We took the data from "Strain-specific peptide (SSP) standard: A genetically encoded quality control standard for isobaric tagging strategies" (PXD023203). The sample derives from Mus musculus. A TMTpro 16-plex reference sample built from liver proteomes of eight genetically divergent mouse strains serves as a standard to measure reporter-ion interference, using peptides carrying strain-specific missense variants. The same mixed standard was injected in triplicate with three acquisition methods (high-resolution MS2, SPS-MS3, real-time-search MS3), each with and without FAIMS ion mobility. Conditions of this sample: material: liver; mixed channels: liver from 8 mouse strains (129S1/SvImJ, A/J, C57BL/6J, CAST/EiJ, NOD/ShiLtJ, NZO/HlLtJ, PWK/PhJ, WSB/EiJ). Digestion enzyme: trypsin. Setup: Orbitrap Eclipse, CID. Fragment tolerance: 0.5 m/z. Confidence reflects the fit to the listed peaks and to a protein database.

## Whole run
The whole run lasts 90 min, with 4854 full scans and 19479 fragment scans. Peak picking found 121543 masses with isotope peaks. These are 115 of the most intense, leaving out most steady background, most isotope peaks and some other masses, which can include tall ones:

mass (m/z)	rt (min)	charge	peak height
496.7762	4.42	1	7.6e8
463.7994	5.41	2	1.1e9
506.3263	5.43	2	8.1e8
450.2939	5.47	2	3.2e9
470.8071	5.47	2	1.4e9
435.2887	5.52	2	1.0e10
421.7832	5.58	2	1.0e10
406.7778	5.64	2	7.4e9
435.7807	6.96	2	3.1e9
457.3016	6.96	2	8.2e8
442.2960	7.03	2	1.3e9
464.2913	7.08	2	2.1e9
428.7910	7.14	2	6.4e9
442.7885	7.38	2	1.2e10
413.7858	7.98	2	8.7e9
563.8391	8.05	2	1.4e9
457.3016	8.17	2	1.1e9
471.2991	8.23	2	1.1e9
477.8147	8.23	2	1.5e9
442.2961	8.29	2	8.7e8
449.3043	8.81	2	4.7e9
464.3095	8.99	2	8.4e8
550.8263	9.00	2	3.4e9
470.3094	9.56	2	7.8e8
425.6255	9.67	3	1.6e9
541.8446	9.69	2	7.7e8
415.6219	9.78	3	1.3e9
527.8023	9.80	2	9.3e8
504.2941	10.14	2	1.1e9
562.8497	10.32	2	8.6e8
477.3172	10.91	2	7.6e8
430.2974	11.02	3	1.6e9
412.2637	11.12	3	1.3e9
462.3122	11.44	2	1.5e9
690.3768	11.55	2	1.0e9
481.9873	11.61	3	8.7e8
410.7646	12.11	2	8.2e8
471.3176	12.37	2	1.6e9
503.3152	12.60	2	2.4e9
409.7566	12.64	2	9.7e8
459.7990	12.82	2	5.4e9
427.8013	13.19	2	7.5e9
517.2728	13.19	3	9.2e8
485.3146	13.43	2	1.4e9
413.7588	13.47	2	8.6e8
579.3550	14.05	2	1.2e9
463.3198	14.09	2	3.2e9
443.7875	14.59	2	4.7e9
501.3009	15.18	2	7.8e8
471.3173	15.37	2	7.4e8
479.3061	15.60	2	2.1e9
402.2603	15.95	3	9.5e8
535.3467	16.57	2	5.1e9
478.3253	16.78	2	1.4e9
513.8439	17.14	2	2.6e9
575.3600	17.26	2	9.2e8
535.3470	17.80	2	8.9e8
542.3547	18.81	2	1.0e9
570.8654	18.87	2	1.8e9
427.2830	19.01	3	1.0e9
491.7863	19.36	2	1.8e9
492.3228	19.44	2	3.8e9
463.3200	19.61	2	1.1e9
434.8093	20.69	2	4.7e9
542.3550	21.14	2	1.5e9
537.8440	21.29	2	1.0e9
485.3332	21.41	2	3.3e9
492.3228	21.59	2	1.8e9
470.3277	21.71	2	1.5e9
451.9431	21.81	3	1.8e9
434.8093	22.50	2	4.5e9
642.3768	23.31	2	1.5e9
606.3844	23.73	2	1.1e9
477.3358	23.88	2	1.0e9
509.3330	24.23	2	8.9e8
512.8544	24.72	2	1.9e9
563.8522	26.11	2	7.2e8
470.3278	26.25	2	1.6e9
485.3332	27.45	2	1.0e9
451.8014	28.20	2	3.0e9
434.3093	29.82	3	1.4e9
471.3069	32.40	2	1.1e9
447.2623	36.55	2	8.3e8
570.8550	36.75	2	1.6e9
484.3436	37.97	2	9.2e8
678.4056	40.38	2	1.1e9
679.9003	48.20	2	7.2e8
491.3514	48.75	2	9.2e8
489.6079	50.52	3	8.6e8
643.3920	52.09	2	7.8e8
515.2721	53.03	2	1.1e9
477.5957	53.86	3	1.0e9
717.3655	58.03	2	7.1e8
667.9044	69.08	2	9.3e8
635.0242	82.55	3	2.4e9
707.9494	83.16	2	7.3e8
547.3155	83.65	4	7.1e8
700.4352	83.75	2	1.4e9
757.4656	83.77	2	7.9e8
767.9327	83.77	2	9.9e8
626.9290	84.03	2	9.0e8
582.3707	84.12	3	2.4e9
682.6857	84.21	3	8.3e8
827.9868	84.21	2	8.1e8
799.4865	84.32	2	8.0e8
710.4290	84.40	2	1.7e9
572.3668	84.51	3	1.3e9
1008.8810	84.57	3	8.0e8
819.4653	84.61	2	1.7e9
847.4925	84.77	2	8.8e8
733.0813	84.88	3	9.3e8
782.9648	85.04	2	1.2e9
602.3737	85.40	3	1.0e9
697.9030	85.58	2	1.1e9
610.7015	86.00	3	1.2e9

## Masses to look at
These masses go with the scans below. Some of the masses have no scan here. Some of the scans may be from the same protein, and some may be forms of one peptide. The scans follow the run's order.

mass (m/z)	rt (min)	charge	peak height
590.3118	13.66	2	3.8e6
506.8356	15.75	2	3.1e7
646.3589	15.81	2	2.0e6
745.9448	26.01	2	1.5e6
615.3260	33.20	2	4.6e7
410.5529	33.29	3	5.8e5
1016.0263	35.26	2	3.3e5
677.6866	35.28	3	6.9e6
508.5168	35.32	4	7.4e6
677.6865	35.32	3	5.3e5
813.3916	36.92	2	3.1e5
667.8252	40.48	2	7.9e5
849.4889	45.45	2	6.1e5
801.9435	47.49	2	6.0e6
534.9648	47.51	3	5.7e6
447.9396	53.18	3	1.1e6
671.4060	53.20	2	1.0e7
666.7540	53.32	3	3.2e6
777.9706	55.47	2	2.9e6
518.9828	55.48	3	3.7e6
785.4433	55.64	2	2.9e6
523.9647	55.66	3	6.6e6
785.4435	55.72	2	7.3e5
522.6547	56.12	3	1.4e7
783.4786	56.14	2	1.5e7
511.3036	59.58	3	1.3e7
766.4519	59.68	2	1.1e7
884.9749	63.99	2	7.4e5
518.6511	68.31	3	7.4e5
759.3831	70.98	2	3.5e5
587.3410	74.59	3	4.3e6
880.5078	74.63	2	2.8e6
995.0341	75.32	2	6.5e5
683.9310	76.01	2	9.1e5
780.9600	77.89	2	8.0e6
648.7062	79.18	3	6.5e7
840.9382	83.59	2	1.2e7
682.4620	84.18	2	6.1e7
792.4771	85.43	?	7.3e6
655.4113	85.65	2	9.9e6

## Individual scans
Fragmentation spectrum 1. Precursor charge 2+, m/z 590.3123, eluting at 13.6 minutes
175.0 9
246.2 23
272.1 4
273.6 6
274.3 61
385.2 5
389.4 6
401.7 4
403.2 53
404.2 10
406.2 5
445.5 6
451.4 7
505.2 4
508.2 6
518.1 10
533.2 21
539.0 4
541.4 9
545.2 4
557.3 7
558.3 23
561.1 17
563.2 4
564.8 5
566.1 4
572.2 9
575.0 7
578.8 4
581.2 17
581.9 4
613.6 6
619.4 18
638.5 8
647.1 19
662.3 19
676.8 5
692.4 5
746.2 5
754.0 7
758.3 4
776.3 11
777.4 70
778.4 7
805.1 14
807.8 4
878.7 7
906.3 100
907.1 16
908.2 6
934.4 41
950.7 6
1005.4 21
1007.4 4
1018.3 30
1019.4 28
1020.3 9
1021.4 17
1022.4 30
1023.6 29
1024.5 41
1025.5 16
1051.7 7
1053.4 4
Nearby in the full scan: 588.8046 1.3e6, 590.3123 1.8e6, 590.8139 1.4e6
What each peak is:
y1+	175.0
y2+	274.3
y3+	403.2
y4+	518.1
y5+	647.1
y6+	776.3
b1+	404.2
b2+	533.2
b3+	662.3
b4+	777.4
b5+	906.3
b6+	1005.4
y3-H2O+	385.2
y6-H2O+	758.3
precursor-H2O++	581.2
b4+ isotope	778.4
b5+ isotope	907.1
Best hit: (tmtpro)-VEEDEVR
P(correct): 99%

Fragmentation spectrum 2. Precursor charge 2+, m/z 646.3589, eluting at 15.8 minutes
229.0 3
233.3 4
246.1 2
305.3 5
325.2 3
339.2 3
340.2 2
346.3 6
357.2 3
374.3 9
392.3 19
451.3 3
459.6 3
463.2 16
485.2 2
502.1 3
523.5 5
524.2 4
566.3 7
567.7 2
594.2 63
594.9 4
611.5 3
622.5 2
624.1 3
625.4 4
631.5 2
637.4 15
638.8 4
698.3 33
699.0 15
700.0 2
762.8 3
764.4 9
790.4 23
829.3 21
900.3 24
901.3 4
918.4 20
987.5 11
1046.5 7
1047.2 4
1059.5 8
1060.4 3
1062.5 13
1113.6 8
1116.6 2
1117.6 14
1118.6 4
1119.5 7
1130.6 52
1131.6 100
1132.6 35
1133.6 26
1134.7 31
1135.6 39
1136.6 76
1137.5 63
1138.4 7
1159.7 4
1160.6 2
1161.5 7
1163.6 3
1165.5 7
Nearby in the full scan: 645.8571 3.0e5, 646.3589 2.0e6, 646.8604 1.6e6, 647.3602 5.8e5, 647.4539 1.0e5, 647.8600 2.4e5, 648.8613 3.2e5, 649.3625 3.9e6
What each peak is:
y2+	246.1
y3+	374.3
y4+	502.1
y6+	698.3
y7+	829.3
y8+	900.3
b1+	392.3
b2+	463.2
b3+	594.2
b5+	790.4
b6+	918.4
b7+	1046.5
b8+	1117.6
y2-NH3+	229.0
y3-NH3+	357.2
y4-NH3+	485.2
a3+	566.3
precursor-H2O++	637.4
b8+ isotope	1118.6
Best hit: (tmtpro)-SAMPVQQAR
P(correct): 99%

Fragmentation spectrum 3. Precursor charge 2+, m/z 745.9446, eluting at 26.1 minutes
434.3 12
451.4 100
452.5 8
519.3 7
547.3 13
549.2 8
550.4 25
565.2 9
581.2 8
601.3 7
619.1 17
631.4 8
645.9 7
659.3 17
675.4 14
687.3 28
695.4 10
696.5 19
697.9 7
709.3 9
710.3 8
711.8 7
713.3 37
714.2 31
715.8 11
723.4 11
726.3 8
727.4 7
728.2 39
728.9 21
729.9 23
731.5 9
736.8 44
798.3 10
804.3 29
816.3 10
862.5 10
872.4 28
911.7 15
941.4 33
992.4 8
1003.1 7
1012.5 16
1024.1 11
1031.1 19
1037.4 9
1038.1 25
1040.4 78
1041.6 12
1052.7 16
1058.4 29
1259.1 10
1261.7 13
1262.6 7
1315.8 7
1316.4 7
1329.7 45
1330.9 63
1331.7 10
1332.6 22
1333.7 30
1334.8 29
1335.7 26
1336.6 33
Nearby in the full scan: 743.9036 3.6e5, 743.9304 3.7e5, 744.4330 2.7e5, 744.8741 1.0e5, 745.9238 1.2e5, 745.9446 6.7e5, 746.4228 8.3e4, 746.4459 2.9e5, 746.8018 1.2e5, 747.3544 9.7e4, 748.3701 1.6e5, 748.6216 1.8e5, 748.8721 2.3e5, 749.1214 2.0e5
What each peak is:
y1+	451.4
y2+	550.4
y3+	687.3
y4+	816.3
b1+	434.3
b2+	547.3
b3+	675.4
b4+	804.3
b5+	941.4
b6+	1040.4
y4-H2O+	798.3
a2+	519.3
precursor-H2O++	736.8
y1+ isotope	452.5
Best hit: (tmtpro)-ELQEHVK(tmtpro)
P(correct): 65%
Alternative assignments: (tmtpro)-EIQEHVK(tmtpro) - 30%
These differ only by I and L, which have the same mass.

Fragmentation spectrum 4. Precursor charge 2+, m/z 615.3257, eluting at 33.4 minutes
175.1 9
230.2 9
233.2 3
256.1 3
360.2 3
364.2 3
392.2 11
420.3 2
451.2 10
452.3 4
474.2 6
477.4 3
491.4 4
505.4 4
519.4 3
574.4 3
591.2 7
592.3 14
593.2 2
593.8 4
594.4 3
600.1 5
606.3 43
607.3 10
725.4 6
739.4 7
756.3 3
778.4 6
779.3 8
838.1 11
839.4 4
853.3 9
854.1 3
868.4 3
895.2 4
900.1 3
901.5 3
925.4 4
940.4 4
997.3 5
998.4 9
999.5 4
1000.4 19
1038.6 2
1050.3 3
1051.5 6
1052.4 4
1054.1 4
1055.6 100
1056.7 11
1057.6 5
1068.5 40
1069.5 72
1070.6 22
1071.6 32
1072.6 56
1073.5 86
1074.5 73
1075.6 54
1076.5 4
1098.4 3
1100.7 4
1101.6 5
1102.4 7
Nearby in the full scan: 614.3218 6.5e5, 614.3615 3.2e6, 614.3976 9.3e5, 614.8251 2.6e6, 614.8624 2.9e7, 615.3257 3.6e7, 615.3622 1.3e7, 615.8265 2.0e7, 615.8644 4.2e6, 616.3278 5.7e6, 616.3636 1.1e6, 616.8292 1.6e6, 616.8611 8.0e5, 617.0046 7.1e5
What each peak is:
y1+	175.1
y6+	725.4
y7+	838.1
b1+	392.2
b2+	505.4
b3+	592.3
b4+	739.4
b5+	853.3
b6+	940.4
b7+	1055.6
y3-NH3+	360.2
y4-NH3+	474.2
b3-H2O+	574.4
b7-NH3+	1038.6
a1+	364.2
a2+	477.4
precursor-H2O++	606.3
b3+ isotope	593.2
b5+ isotope	854.1
b7+ isotope	1056.7
Best hit: (tmtpro)-SLSFNSDR
P(correct): 99%

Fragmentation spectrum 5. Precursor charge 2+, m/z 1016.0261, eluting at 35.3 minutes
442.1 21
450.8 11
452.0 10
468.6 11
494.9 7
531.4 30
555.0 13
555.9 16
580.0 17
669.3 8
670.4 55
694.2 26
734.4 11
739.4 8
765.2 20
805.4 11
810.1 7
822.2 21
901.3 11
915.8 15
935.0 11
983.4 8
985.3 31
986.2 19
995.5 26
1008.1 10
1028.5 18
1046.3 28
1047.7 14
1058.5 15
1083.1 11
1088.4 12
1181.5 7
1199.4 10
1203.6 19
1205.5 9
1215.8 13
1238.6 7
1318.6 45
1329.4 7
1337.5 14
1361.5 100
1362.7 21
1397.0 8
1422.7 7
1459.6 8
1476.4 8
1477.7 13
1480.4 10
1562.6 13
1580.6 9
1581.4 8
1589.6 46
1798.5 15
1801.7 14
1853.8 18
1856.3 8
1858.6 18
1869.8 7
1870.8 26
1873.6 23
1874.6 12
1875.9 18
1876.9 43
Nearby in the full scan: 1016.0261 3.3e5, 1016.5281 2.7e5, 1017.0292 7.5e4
What each peak is:
y2+	580.0
y3+	694.2
y4+	822.2
y5+	985.3
y7+	1203.6
y9+	1361.5
y10+	1476.4
y11+	1589.6
b1+	442.1
b2+	555.0
b3+	670.4
b7+	1046.3
b9+	1337.5
b9++	669.3
b11+	1580.6
y4-NH3+	805.4
y10-NH3+	1459.6
b4-H2O+	739.4
b5-H2O+	810.1
b11-H2O+	1562.6
a8+	1181.5
y5+ isotope	986.2
Best hit: (tmtpro)-HIDSASMYQNEK(tmtpro)
P(correct): 99%

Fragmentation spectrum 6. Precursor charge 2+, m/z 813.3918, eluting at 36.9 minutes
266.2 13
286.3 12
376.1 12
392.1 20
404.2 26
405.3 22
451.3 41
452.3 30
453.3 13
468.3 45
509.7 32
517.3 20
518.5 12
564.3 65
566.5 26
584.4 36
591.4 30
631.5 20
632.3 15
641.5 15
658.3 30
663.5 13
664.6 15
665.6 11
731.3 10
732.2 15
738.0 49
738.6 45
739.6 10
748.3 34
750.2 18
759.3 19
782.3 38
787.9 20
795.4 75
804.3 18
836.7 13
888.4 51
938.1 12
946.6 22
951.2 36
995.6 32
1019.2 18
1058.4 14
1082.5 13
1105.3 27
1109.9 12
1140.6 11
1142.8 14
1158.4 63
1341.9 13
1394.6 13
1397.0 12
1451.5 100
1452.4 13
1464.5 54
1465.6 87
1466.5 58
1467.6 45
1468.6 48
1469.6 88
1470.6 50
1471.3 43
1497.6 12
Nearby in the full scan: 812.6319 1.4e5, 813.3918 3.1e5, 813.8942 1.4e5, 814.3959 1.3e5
What each peak is:
y6+	738.0
y8+	938.1
y9+	995.6
y10+	1158.4
b1+	468.3
b2+	631.5
b4+	759.3
b5+	888.4
b10+	1451.5
a4+	731.3
precursor-H2O++	804.3
b10+ isotope	1452.4
Best hit: (tmtpro)-YYGAEGYEVDR
P(correct): 99%

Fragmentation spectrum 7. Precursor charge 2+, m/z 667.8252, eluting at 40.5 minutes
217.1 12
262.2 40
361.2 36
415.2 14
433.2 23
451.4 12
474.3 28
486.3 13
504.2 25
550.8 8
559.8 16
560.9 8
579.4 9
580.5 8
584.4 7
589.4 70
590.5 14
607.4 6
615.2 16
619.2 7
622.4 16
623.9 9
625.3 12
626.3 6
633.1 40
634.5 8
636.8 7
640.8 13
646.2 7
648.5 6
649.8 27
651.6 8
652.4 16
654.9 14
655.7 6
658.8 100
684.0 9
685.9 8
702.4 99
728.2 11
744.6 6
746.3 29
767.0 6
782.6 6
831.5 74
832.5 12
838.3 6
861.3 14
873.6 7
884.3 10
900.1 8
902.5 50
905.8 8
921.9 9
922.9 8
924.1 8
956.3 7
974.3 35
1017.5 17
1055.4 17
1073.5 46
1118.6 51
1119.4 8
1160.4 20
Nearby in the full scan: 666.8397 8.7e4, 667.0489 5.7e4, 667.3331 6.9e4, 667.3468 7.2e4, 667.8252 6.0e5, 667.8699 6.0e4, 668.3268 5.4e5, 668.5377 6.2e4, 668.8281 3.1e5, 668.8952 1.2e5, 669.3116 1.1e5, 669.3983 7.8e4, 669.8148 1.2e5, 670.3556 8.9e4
What each peak is: -
Best hit: unknown

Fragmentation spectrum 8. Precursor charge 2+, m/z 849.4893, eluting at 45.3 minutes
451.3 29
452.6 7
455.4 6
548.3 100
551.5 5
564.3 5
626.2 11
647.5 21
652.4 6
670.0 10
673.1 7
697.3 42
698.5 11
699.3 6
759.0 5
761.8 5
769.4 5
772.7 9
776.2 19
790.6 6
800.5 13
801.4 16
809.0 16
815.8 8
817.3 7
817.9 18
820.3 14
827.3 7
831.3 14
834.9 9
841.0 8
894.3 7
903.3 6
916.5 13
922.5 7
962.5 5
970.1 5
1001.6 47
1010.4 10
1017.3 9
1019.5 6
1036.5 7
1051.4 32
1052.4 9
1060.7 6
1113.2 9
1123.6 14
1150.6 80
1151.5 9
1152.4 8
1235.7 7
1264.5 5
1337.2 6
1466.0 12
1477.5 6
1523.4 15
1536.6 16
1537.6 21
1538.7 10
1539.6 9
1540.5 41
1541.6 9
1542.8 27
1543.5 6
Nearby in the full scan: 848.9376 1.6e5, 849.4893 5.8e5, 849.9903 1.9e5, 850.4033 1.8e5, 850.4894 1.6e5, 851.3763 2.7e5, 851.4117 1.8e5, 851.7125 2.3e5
What each peak is:
y1+	451.3
y2+	548.3
y3+	647.5
y5++	452.6
y6+	1001.6
y8+	1235.7
b3+	626.2
b4+	697.3
b6+	922.5
b7+	1051.4
b8+	1150.6
y4+ or b5-H2O+	776.2
b7+ isotope	1052.4
b8+ isotope	1151.5
Best hit: (tmtpro)-GTYAPQEVPK(tmtpro)
P(correct): 99%

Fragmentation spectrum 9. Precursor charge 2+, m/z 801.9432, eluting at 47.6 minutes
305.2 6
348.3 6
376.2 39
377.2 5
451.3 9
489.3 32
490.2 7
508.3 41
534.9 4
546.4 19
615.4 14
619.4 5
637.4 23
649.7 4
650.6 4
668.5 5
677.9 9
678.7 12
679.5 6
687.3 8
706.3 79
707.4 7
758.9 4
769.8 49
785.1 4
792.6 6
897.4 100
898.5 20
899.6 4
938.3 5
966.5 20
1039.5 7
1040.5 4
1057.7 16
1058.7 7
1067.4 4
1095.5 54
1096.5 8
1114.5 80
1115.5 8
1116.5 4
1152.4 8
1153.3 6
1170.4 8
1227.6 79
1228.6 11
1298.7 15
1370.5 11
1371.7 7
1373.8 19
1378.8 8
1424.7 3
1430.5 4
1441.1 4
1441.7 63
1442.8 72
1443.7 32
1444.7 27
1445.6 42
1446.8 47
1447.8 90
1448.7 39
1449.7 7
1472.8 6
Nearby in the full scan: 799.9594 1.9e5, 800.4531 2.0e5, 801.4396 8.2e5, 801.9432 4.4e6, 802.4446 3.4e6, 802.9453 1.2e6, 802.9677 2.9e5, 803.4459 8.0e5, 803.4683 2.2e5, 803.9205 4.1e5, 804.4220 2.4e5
What each peak is:
y1+	451.3
y2+	508.3
y3+	637.4
y5+	897.4
y6+	1057.7
y7+	1114.5
y8+	1227.6
b1+	376.2
b2+	489.3
b3+	546.4
b4+	706.3
b6+	966.5
b7+	1095.5
b8+	1152.4
y3-H2O+	619.4
y6-H2O+	1039.5
a1+	348.3
b1+ isotope	377.2
b4+ isotope	707.4
y5+ isotope	898.5
y6+ isotope	1058.7
y7+ isotope	1115.5
b8+ isotope	1153.3
y8+ isotope	1228.6
Best hit: (tmtpro)-ALGC(cam)PYEGK(tmtpro)
P(correct): 99%

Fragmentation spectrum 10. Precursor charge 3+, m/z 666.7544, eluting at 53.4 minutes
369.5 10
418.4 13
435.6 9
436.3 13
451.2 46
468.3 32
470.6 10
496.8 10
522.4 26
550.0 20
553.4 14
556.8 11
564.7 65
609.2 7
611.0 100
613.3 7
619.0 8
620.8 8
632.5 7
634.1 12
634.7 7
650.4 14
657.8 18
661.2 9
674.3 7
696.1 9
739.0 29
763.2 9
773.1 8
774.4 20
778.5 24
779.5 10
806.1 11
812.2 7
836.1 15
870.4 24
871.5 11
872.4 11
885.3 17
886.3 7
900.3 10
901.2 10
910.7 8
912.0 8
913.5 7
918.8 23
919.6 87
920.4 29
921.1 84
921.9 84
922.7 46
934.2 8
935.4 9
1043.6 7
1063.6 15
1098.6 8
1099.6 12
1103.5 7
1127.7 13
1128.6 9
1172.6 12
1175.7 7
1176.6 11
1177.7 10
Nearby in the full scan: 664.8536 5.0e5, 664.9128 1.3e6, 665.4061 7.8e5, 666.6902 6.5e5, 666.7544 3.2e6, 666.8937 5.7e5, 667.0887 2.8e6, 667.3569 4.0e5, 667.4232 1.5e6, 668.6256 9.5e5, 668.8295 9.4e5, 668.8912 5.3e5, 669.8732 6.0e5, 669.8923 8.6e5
What each peak is:
y1+	451.2
y2+	522.4
y3+	650.4
y4+	778.5
y7+	1063.6
b1++	369.5
b3++	468.3
b4++	496.8
b5++	553.4
b6++	611.0
b8++	739.0
b9++	774.4
y3-H2O+	632.5
y4+ isotope	779.5
Best hit: (tmtpro)-K(tmtpro)VVGLDQQAK(tmtpro)
P(correct): 99%

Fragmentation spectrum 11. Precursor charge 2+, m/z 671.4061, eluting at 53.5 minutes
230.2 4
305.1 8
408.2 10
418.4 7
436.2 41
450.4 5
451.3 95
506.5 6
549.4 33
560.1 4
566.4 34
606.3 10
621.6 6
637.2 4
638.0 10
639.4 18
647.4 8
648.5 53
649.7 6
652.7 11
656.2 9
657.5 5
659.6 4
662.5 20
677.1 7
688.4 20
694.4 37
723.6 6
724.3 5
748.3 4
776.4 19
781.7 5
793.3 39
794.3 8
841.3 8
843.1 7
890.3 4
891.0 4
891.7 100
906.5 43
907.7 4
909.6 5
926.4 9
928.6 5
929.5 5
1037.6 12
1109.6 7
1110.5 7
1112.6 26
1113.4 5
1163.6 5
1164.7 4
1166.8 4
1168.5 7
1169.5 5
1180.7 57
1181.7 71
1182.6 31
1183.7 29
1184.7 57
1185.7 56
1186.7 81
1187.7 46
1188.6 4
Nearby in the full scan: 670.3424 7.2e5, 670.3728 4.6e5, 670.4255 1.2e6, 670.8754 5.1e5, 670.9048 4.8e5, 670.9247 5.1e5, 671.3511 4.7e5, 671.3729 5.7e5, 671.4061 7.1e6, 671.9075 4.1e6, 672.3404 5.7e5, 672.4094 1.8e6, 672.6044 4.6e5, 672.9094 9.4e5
What each peak is:
y1+	451.3
y2+	566.4
y5+	793.3
y6+	906.5
b1+	436.2
b2+	549.4
b3+	606.3
b5+	776.4
a1+	408.2
precursor-H2O++	662.5
y5+ isotope	794.3
y6+ isotope	907.7
Best hit: (tmtpro)-MIGGLDK(tmtpro)
P(correct): 95%

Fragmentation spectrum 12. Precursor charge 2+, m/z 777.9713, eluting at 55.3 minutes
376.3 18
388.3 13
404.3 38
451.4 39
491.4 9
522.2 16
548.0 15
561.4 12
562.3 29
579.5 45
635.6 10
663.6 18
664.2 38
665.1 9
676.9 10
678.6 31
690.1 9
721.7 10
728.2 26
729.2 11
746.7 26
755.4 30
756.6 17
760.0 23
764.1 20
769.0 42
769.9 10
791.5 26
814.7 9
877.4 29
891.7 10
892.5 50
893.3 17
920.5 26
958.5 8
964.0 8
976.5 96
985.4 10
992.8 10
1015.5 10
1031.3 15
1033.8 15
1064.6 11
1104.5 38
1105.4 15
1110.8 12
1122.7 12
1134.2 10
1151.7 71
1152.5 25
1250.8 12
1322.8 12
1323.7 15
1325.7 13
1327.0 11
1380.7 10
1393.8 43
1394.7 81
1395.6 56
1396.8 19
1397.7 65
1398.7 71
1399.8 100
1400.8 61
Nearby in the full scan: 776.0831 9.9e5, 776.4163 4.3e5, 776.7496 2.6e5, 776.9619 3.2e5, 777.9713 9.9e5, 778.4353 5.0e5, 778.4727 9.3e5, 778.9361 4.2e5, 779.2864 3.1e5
What each peak is:
y1+	451.4
y2+	579.5
y3+	678.6
y4+	791.5
y5+	920.5
y7+	1064.6
y8+	1151.7
b1+	404.3
b2+	491.4
b6+	877.4
b7+	976.5
b8+	1104.5
y2-H2O+	561.4
y2-NH3+	562.3
b7-H2O+	958.5
a1+	376.3
precursor-H2O++	769.0
b8+ isotope	1105.4
y8+ isotope	1152.5
Best hit: (tmtpro)-VSGSELVQK(tmtpro)
P(correct): 99%

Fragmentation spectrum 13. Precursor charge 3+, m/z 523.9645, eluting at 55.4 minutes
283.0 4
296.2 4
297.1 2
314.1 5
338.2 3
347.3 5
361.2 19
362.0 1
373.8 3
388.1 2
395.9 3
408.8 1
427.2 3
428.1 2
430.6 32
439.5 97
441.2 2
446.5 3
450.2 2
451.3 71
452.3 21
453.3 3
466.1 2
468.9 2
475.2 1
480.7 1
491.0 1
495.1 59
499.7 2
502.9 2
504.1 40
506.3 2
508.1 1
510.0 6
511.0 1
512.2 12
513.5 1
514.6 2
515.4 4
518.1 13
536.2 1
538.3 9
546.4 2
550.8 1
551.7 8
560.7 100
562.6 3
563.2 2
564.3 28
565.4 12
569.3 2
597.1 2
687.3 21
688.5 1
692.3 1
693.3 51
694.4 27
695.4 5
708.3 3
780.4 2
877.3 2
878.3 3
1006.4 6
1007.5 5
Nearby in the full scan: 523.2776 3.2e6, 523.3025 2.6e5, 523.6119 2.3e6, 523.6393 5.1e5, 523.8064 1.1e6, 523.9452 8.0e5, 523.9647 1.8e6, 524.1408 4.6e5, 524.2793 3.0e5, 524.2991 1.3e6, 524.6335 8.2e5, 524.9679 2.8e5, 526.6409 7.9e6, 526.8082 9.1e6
What each peak is:
y1+	451.3
y2+	564.3
b5++	395.9
b6+	877.3
b7+	1006.4
b7++	504.1
b8++	560.7
y5++ or b6++	439.5
b8-H2O++ or b8-NH3++	551.7
y3+ or b4+	693.3
precursor-H2O+++	518.1
y1+ isotope	452.3
y2+ isotope	565.4
Best hit: (tmtpro)-GEAMPSELK(tmtpro)
P(correct): 99%

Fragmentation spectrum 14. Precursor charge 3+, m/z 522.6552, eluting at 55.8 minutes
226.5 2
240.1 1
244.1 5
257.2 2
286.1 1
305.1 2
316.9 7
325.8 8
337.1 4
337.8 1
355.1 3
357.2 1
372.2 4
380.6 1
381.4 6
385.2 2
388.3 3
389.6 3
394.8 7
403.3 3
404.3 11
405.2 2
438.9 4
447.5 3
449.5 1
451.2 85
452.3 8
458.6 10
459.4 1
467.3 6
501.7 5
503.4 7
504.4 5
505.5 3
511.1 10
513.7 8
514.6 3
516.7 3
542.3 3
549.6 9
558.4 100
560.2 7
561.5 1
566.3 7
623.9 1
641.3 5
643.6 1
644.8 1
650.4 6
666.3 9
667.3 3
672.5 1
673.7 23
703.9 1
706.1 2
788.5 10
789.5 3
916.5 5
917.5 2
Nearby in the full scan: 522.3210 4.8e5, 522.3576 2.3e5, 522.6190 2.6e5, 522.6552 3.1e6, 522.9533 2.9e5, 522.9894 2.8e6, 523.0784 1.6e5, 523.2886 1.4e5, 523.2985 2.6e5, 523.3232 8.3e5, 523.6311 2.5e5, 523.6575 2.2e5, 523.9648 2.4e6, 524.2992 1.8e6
Against scan 10, the neutral mass is about 432.30 Da lighter. Shared peaks include that scan's y1+ and y3+. Moved by the same mass, divided by the ion's charge: that scan's b6++ to 394.8 (b5++ here), b9++ to 558.4 (b8++ here).
What each peak is:
y1+	451.2
y3+	650.4
y3++	325.8
y5++	447.5
b1+	404.3
b2+	503.4
b5+	788.5
b5++	394.8
b6+	916.5
b6++	458.6
b8++	558.4
b3-H2O+	542.3
b8-H2O++	549.6
b1+ isotope	405.2
y1+ isotope	452.3
b5+ isotope	789.5
b6+ isotope	917.5
Best hit: (tmtpro)-VVGLDQQAK(tmtpro)
P(correct): 99%

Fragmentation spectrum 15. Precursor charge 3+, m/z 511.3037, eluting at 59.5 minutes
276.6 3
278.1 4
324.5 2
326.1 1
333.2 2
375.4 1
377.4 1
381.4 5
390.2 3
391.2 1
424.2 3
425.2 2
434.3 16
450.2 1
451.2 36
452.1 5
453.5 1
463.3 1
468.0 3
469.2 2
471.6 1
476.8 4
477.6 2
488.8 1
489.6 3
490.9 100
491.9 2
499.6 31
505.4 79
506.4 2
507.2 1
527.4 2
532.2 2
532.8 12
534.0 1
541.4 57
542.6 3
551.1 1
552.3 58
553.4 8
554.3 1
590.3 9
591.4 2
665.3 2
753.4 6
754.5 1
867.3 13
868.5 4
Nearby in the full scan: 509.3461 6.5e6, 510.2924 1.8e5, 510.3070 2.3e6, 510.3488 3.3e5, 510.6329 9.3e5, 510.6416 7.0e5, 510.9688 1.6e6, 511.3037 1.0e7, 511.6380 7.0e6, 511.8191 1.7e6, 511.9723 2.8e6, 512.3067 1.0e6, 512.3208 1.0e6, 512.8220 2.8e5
What each peak is:
y1+	451.2
y2+	552.3
y2++	276.6
y3+	665.3
y4++	390.2
b3+	590.3
b4+	753.4
b5+	867.3
b6++	490.9
b7++	541.4
b1+ or b5++	434.3
precursor-H2O+++	505.4
y1+ isotope	452.1
y2+ isotope	553.4
b3+ isotope	591.4
b4+ isotope	754.5
Best hit: (tmtpro)-EGVYNLTK(tmtpro)
P(correct): 99%

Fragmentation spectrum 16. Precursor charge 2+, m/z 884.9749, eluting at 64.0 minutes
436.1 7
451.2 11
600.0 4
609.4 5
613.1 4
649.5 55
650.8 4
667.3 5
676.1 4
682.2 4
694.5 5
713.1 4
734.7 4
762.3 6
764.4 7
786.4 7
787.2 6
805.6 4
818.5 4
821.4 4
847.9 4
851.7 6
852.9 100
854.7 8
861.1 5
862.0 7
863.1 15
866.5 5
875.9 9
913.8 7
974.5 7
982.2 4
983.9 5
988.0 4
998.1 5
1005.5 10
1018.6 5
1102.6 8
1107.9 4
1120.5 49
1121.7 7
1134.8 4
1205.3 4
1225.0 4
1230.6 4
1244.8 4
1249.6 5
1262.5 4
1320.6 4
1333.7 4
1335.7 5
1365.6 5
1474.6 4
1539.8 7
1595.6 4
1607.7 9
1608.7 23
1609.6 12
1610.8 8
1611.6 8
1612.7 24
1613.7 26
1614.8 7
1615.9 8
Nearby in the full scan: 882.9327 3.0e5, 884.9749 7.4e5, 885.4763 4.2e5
What each peak is:
y1+	451.2
y3+	649.5
y4+	764.4
y5+	863.1
y9+	1333.7
y9++	667.3
b1+	436.1
b3+	762.3
b6+	1005.5
b7+	1120.5
b7-H2O+	1102.6
a4+	821.4
precursor-H2O++	875.9
Best hit: (tmtpro)-MYYSGVDPTK(tmtpro)
P(correct): 99%

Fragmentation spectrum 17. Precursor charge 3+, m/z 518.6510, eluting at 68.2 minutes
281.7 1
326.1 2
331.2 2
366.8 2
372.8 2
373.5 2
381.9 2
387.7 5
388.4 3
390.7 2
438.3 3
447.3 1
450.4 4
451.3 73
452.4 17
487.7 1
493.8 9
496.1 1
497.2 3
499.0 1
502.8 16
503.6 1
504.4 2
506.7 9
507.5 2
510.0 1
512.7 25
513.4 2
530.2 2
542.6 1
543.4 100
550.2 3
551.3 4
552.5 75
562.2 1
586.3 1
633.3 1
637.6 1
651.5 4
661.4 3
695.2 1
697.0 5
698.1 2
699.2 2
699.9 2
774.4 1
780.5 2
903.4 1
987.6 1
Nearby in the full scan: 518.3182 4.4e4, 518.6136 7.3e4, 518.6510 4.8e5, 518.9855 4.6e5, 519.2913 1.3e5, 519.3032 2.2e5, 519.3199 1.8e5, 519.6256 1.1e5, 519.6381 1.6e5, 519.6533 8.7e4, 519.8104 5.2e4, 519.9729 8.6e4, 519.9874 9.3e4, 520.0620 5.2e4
What each peak is:
y1+	451.3
y2+	550.2
y3+	651.5
y4++	390.7
y6++	497.2
b3+	661.4
b4++	387.7
b6++	502.8
b7++	552.5
y5-H2O++	438.3
b6-H2O++	493.8
b7-H2O++	543.4
precursor-H2O+++	512.7
Best hit: (tmtpro)-EQVLETVK(tmtpro)
P(correct): 99%

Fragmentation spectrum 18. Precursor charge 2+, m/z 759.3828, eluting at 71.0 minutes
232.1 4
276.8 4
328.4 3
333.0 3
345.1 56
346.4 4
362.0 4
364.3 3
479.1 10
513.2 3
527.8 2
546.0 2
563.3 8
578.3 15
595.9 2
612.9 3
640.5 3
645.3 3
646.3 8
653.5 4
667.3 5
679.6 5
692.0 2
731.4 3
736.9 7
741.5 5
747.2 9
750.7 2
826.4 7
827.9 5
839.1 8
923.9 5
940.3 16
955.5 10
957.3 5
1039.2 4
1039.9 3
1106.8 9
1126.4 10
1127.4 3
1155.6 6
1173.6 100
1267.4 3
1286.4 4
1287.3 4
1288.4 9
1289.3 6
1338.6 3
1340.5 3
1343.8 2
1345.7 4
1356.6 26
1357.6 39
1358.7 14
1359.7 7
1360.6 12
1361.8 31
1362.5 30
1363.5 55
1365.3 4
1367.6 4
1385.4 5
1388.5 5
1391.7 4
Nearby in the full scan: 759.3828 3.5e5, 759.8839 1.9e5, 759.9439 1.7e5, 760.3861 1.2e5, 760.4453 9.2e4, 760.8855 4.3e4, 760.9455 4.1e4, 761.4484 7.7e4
What each peak is:
y2+	232.1
y3+	345.1
y5+	563.3
y7+	839.1
y8+	940.3
y10+	1126.4
b2+	479.1
b3+	578.3
b5+	826.4
b6+	955.5
b8+	1173.6
b9+	1286.4
b8-H2O+	1155.6
a1+	364.3
y10+ isotope	1127.4
b9+ isotope	1287.3
Best hit: (tmtpro)-SSVTFECDLGR
P(correct): 99%

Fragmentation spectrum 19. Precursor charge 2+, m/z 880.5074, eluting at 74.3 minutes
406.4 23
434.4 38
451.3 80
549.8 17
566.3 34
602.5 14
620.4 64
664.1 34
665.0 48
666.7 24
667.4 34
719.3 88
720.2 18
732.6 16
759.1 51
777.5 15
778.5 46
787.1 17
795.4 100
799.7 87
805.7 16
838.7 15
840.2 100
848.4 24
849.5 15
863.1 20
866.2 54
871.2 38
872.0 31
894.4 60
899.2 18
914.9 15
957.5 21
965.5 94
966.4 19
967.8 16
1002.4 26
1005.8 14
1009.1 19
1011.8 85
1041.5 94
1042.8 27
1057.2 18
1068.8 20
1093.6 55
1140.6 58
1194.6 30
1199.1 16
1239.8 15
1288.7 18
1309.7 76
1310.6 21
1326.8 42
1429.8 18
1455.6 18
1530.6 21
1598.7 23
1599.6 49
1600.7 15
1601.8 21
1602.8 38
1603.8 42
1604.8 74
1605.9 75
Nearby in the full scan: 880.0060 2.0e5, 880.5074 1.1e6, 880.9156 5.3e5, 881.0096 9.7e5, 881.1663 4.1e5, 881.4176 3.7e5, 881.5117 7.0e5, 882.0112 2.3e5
What each peak is:
y1+	451.3
y2+	566.3
y3+	667.4
y4+	795.4
y5+	894.4
y6+	1041.5
y7+	1140.6
y8+	1239.8
y9+	1326.8
y9++	664.1
b1+	434.4
b3+	620.4
b4+	719.3
b6+	965.5
b7+	1093.6
b8+	1194.6
b9+	1309.7
y4-H2O+	777.5
b3-H2O+	602.5
b5-H2O+	848.4
precursor-H2O++	871.2
b4+ isotope	720.2
b5-H2O+ isotope	849.5
b6+ isotope	966.4
b9+ isotope	1310.6
Best hit: (tmtpro)-ESVVFVQTDK(tmtpro)
P(correct): 99%

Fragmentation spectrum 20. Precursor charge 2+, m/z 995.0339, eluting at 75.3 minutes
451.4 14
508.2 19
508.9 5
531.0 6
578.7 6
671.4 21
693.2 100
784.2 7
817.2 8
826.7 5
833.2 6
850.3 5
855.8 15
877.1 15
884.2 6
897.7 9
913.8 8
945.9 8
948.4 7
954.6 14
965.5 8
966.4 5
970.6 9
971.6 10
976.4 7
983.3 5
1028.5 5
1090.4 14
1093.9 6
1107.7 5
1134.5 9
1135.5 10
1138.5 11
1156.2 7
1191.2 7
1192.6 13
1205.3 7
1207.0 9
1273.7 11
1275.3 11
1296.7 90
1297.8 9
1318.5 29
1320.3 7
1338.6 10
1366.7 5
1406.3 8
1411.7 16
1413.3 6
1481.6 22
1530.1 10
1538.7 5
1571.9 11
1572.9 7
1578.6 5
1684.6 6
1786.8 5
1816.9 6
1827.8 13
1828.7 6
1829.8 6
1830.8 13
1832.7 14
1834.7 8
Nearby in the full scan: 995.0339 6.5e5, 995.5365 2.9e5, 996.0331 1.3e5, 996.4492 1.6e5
What each peak is:
y1+	451.4
y2+	508.2
y3+	671.4
y9+	1296.7
y10+	1411.7
y11+	1571.9
b3+	693.2
b5+	877.1
b7+	1134.5
b8+	1205.3
b9+	1318.5
b10+	1481.6
b11+	1538.7
y6-H2O+	965.5
y6-H2O+ isotope	966.4
y9+ isotope	1297.8
y11+ isotope	1572.9
Best hit: (tmtpro)-LC(cam)DPSEQALYGK(tmtpro)
P(correct): 99%

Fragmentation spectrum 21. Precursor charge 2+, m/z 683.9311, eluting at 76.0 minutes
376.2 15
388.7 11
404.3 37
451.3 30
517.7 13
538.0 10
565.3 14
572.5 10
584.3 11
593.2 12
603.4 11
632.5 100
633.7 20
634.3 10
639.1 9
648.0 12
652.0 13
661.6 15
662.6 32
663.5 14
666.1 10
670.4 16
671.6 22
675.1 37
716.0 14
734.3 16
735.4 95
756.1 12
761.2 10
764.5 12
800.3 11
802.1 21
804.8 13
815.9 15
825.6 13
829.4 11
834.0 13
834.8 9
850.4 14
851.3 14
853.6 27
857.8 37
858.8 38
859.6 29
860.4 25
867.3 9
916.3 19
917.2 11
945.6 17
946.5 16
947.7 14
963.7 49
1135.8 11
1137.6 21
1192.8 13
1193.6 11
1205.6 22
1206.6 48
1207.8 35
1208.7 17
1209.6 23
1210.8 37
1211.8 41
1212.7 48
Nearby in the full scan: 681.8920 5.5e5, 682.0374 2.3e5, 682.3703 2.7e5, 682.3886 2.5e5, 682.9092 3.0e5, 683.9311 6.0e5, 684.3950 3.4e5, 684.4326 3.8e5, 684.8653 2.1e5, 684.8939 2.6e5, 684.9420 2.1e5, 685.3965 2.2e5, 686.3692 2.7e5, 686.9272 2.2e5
What each peak is:
y1+	451.3
y2+	565.3
y4+	735.4
y5+	850.4
y6+	963.7
b1+	404.3
b3+	632.5
y6-H2O+	945.6
a1+	376.2
precursor-H2O++	675.1
b3+ isotope	633.7
Best hit: (tmtpro)-VLDGLNK(tmtpro)
P(correct): 85%

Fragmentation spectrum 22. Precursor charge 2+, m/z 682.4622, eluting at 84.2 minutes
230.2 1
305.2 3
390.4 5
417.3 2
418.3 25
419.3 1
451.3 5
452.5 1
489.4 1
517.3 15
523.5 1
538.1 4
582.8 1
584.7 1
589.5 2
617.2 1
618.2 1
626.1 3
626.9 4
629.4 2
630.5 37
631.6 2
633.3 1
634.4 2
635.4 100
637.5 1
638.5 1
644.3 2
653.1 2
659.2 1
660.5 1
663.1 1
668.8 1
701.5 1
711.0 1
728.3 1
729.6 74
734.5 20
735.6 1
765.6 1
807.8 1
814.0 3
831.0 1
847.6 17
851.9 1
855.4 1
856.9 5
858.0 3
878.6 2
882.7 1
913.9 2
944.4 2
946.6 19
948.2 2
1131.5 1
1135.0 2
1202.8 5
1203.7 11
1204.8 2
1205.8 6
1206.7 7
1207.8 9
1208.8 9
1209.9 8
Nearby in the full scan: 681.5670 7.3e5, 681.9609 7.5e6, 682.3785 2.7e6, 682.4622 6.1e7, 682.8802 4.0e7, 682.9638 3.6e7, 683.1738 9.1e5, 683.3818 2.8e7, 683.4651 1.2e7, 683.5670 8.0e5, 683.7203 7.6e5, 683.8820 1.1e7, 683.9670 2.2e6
What each peak is:
y1+	451.3
y3+	635.4
y4+	734.5
y5+	847.6
y6+	946.6
b1+	418.3
b2+	517.3
b3+	630.5
b4+	729.6
a1+	390.4
b1+ isotope	419.3
b3+ isotope	631.6
y4+ isotope	735.6
Best hit: (tmtpro)-IVLVPSK(tmtpro)
P(correct): 98%

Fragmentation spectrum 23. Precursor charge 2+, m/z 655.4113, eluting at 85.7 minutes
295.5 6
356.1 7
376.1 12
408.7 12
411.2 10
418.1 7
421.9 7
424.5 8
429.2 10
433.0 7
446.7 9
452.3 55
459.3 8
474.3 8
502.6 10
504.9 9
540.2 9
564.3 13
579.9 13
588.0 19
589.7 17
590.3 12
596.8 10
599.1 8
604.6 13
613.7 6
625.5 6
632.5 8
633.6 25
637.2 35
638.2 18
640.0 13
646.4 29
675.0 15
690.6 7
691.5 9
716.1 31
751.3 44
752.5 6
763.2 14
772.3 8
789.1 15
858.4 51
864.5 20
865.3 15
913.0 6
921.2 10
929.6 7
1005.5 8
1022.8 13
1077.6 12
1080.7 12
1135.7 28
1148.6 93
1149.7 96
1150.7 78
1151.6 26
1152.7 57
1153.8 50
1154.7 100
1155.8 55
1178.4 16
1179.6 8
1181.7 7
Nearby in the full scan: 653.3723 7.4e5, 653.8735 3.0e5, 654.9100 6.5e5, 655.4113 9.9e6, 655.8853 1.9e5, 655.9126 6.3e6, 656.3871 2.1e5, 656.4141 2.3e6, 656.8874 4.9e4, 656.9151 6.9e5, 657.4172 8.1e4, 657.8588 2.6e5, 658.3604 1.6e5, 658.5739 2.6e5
What each peak is:
y8+	858.4
b1+	452.3
b3+	638.2
b4+	751.3
b5+	864.5
b8+	1135.7
y4-NH3+	429.2
b7-NH3+	1005.5
precursor-H2O++	646.4
b4+ isotope	752.5
Best hit: (tmtpro)-FSVLITGLR
P(correct): 95%

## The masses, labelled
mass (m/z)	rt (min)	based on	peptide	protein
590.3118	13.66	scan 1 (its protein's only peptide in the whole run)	(tmtpro)-VEEDEVR	Dgat1 (rests on one peptide)
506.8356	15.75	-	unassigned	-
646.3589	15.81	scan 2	(tmtpro)-SAMPVQQAR	Sec23b
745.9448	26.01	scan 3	(tmtpro)-ELQEHVK(tmtpro) (I or L uncertain)	Acsm5 (or a close relative)
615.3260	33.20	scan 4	(tmtpro)-SLSFNSDR	Ugt1a1
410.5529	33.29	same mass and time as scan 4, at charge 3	(tmtpro)-SLSFNSDR	Ugt1a1
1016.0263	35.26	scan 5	(tmtpro)-HIDSASMYQNEK(tmtpro)	Akr1c6
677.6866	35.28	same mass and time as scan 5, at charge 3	(tmtpro)-HIDSASMYQNEK(tmtpro)	Akr1c6
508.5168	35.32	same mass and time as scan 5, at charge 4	(tmtpro)-HIDSASMYQNEK(tmtpro)	Akr1c6
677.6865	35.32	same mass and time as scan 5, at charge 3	(tmtpro)-HIDSASMYQNEK(tmtpro)	Akr1c6
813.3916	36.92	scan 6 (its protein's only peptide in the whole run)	(tmtpro)-YYGAEGYEVDR	Abcb6 (rests on one peptide)
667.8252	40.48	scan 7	unassigned	-
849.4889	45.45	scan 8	(tmtpro)-GTYAPQEVPK(tmtpro)	Akr1c6
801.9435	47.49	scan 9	(tmtpro)-ALGC(cam)PYEGK(tmtpro)	Hmgcl
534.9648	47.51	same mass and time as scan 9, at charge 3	(tmtpro)-ALGC(cam)PYEGK(tmtpro)	Hmgcl
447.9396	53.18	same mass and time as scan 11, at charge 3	(tmtpro)-MIGGLDK(tmtpro)	Psmc5
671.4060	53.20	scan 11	(tmtpro)-MIGGLDK(tmtpro)	Psmc5
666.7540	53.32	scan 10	(tmtpro)-K(tmtpro)VVGLDQQAK(tmtpro)	Slc25a15
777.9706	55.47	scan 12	(tmtpro)-VSGSELVQK(tmtpro)	Psmc5
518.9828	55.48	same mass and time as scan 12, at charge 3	(tmtpro)-VSGSELVQK(tmtpro)	Psmc5
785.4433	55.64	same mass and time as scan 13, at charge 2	(tmtpro)-GEAMPSELK(tmtpro)	Grhpr
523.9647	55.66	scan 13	(tmtpro)-GEAMPSELK(tmtpro)	Grhpr
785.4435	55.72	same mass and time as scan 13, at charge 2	(tmtpro)-GEAMPSELK(tmtpro)	Grhpr
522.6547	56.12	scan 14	(tmtpro)-VVGLDQQAK(tmtpro)	Slc25a15
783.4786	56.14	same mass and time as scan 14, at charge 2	(tmtpro)-VVGLDQQAK(tmtpro)	Slc25a15
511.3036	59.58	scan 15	(tmtpro)-EGVYNLTK(tmtpro)	Pecr
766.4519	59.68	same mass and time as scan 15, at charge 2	(tmtpro)-EGVYNLTK(tmtpro)	Pecr
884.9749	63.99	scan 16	(tmtpro)-MYYSGVDPTK(tmtpro)	Cp
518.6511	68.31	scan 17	(tmtpro)-EQVLETVK(tmtpro)	Enpep
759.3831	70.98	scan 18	(tmtpro)-SSVTFECDLGR	Pigr
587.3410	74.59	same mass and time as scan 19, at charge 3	(tmtpro)-ESVVFVQTDK(tmtpro)	Mug1 (or a close relative)
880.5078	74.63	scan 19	(tmtpro)-ESVVFVQTDK(tmtpro)	Mug1 (or a close relative)
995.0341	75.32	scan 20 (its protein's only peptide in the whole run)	(tmtpro)-LC(cam)DPSEQALYGK(tmtpro)	Mtarc1 (rests on one peptide)
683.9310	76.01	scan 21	(tmtpro)-VLDGLNK(tmtpro)	a variant or close relative of Akr1c6
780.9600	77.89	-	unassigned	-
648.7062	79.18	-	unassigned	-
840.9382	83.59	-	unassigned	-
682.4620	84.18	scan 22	(tmtpro)-IVLVPSK(tmtpro)	Cyp27a1 (or a close relative)
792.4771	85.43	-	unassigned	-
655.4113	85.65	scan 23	(tmtpro)-FSVLITGLR	Pigr

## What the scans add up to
- Scans 5, 8 and 21: 3 peptides of Estradiol 17 beta-dehydrogenase 5 (Akr1c6, P70694) or of its close relatives.
- Scans 10 and 14: 2 peptides of Mitochondrial ornithine transporter 1 (Slc25a15, Q9WVD5). These scans cover residues 94-103 of its 301 residues.
- Scans 11 and 12: 2 peptides of 26S proteasome regulatory subunit 8 (Psmc5, P62196). These scans cover residues 150-156 and 214-222 of its 406 residues.
- Scans 18 and 23: 2 peptides of Polymeric immunoglobulin receptor (Pigr, O70570). These scans cover residues 251-261 and 307-315 of its 771 residues.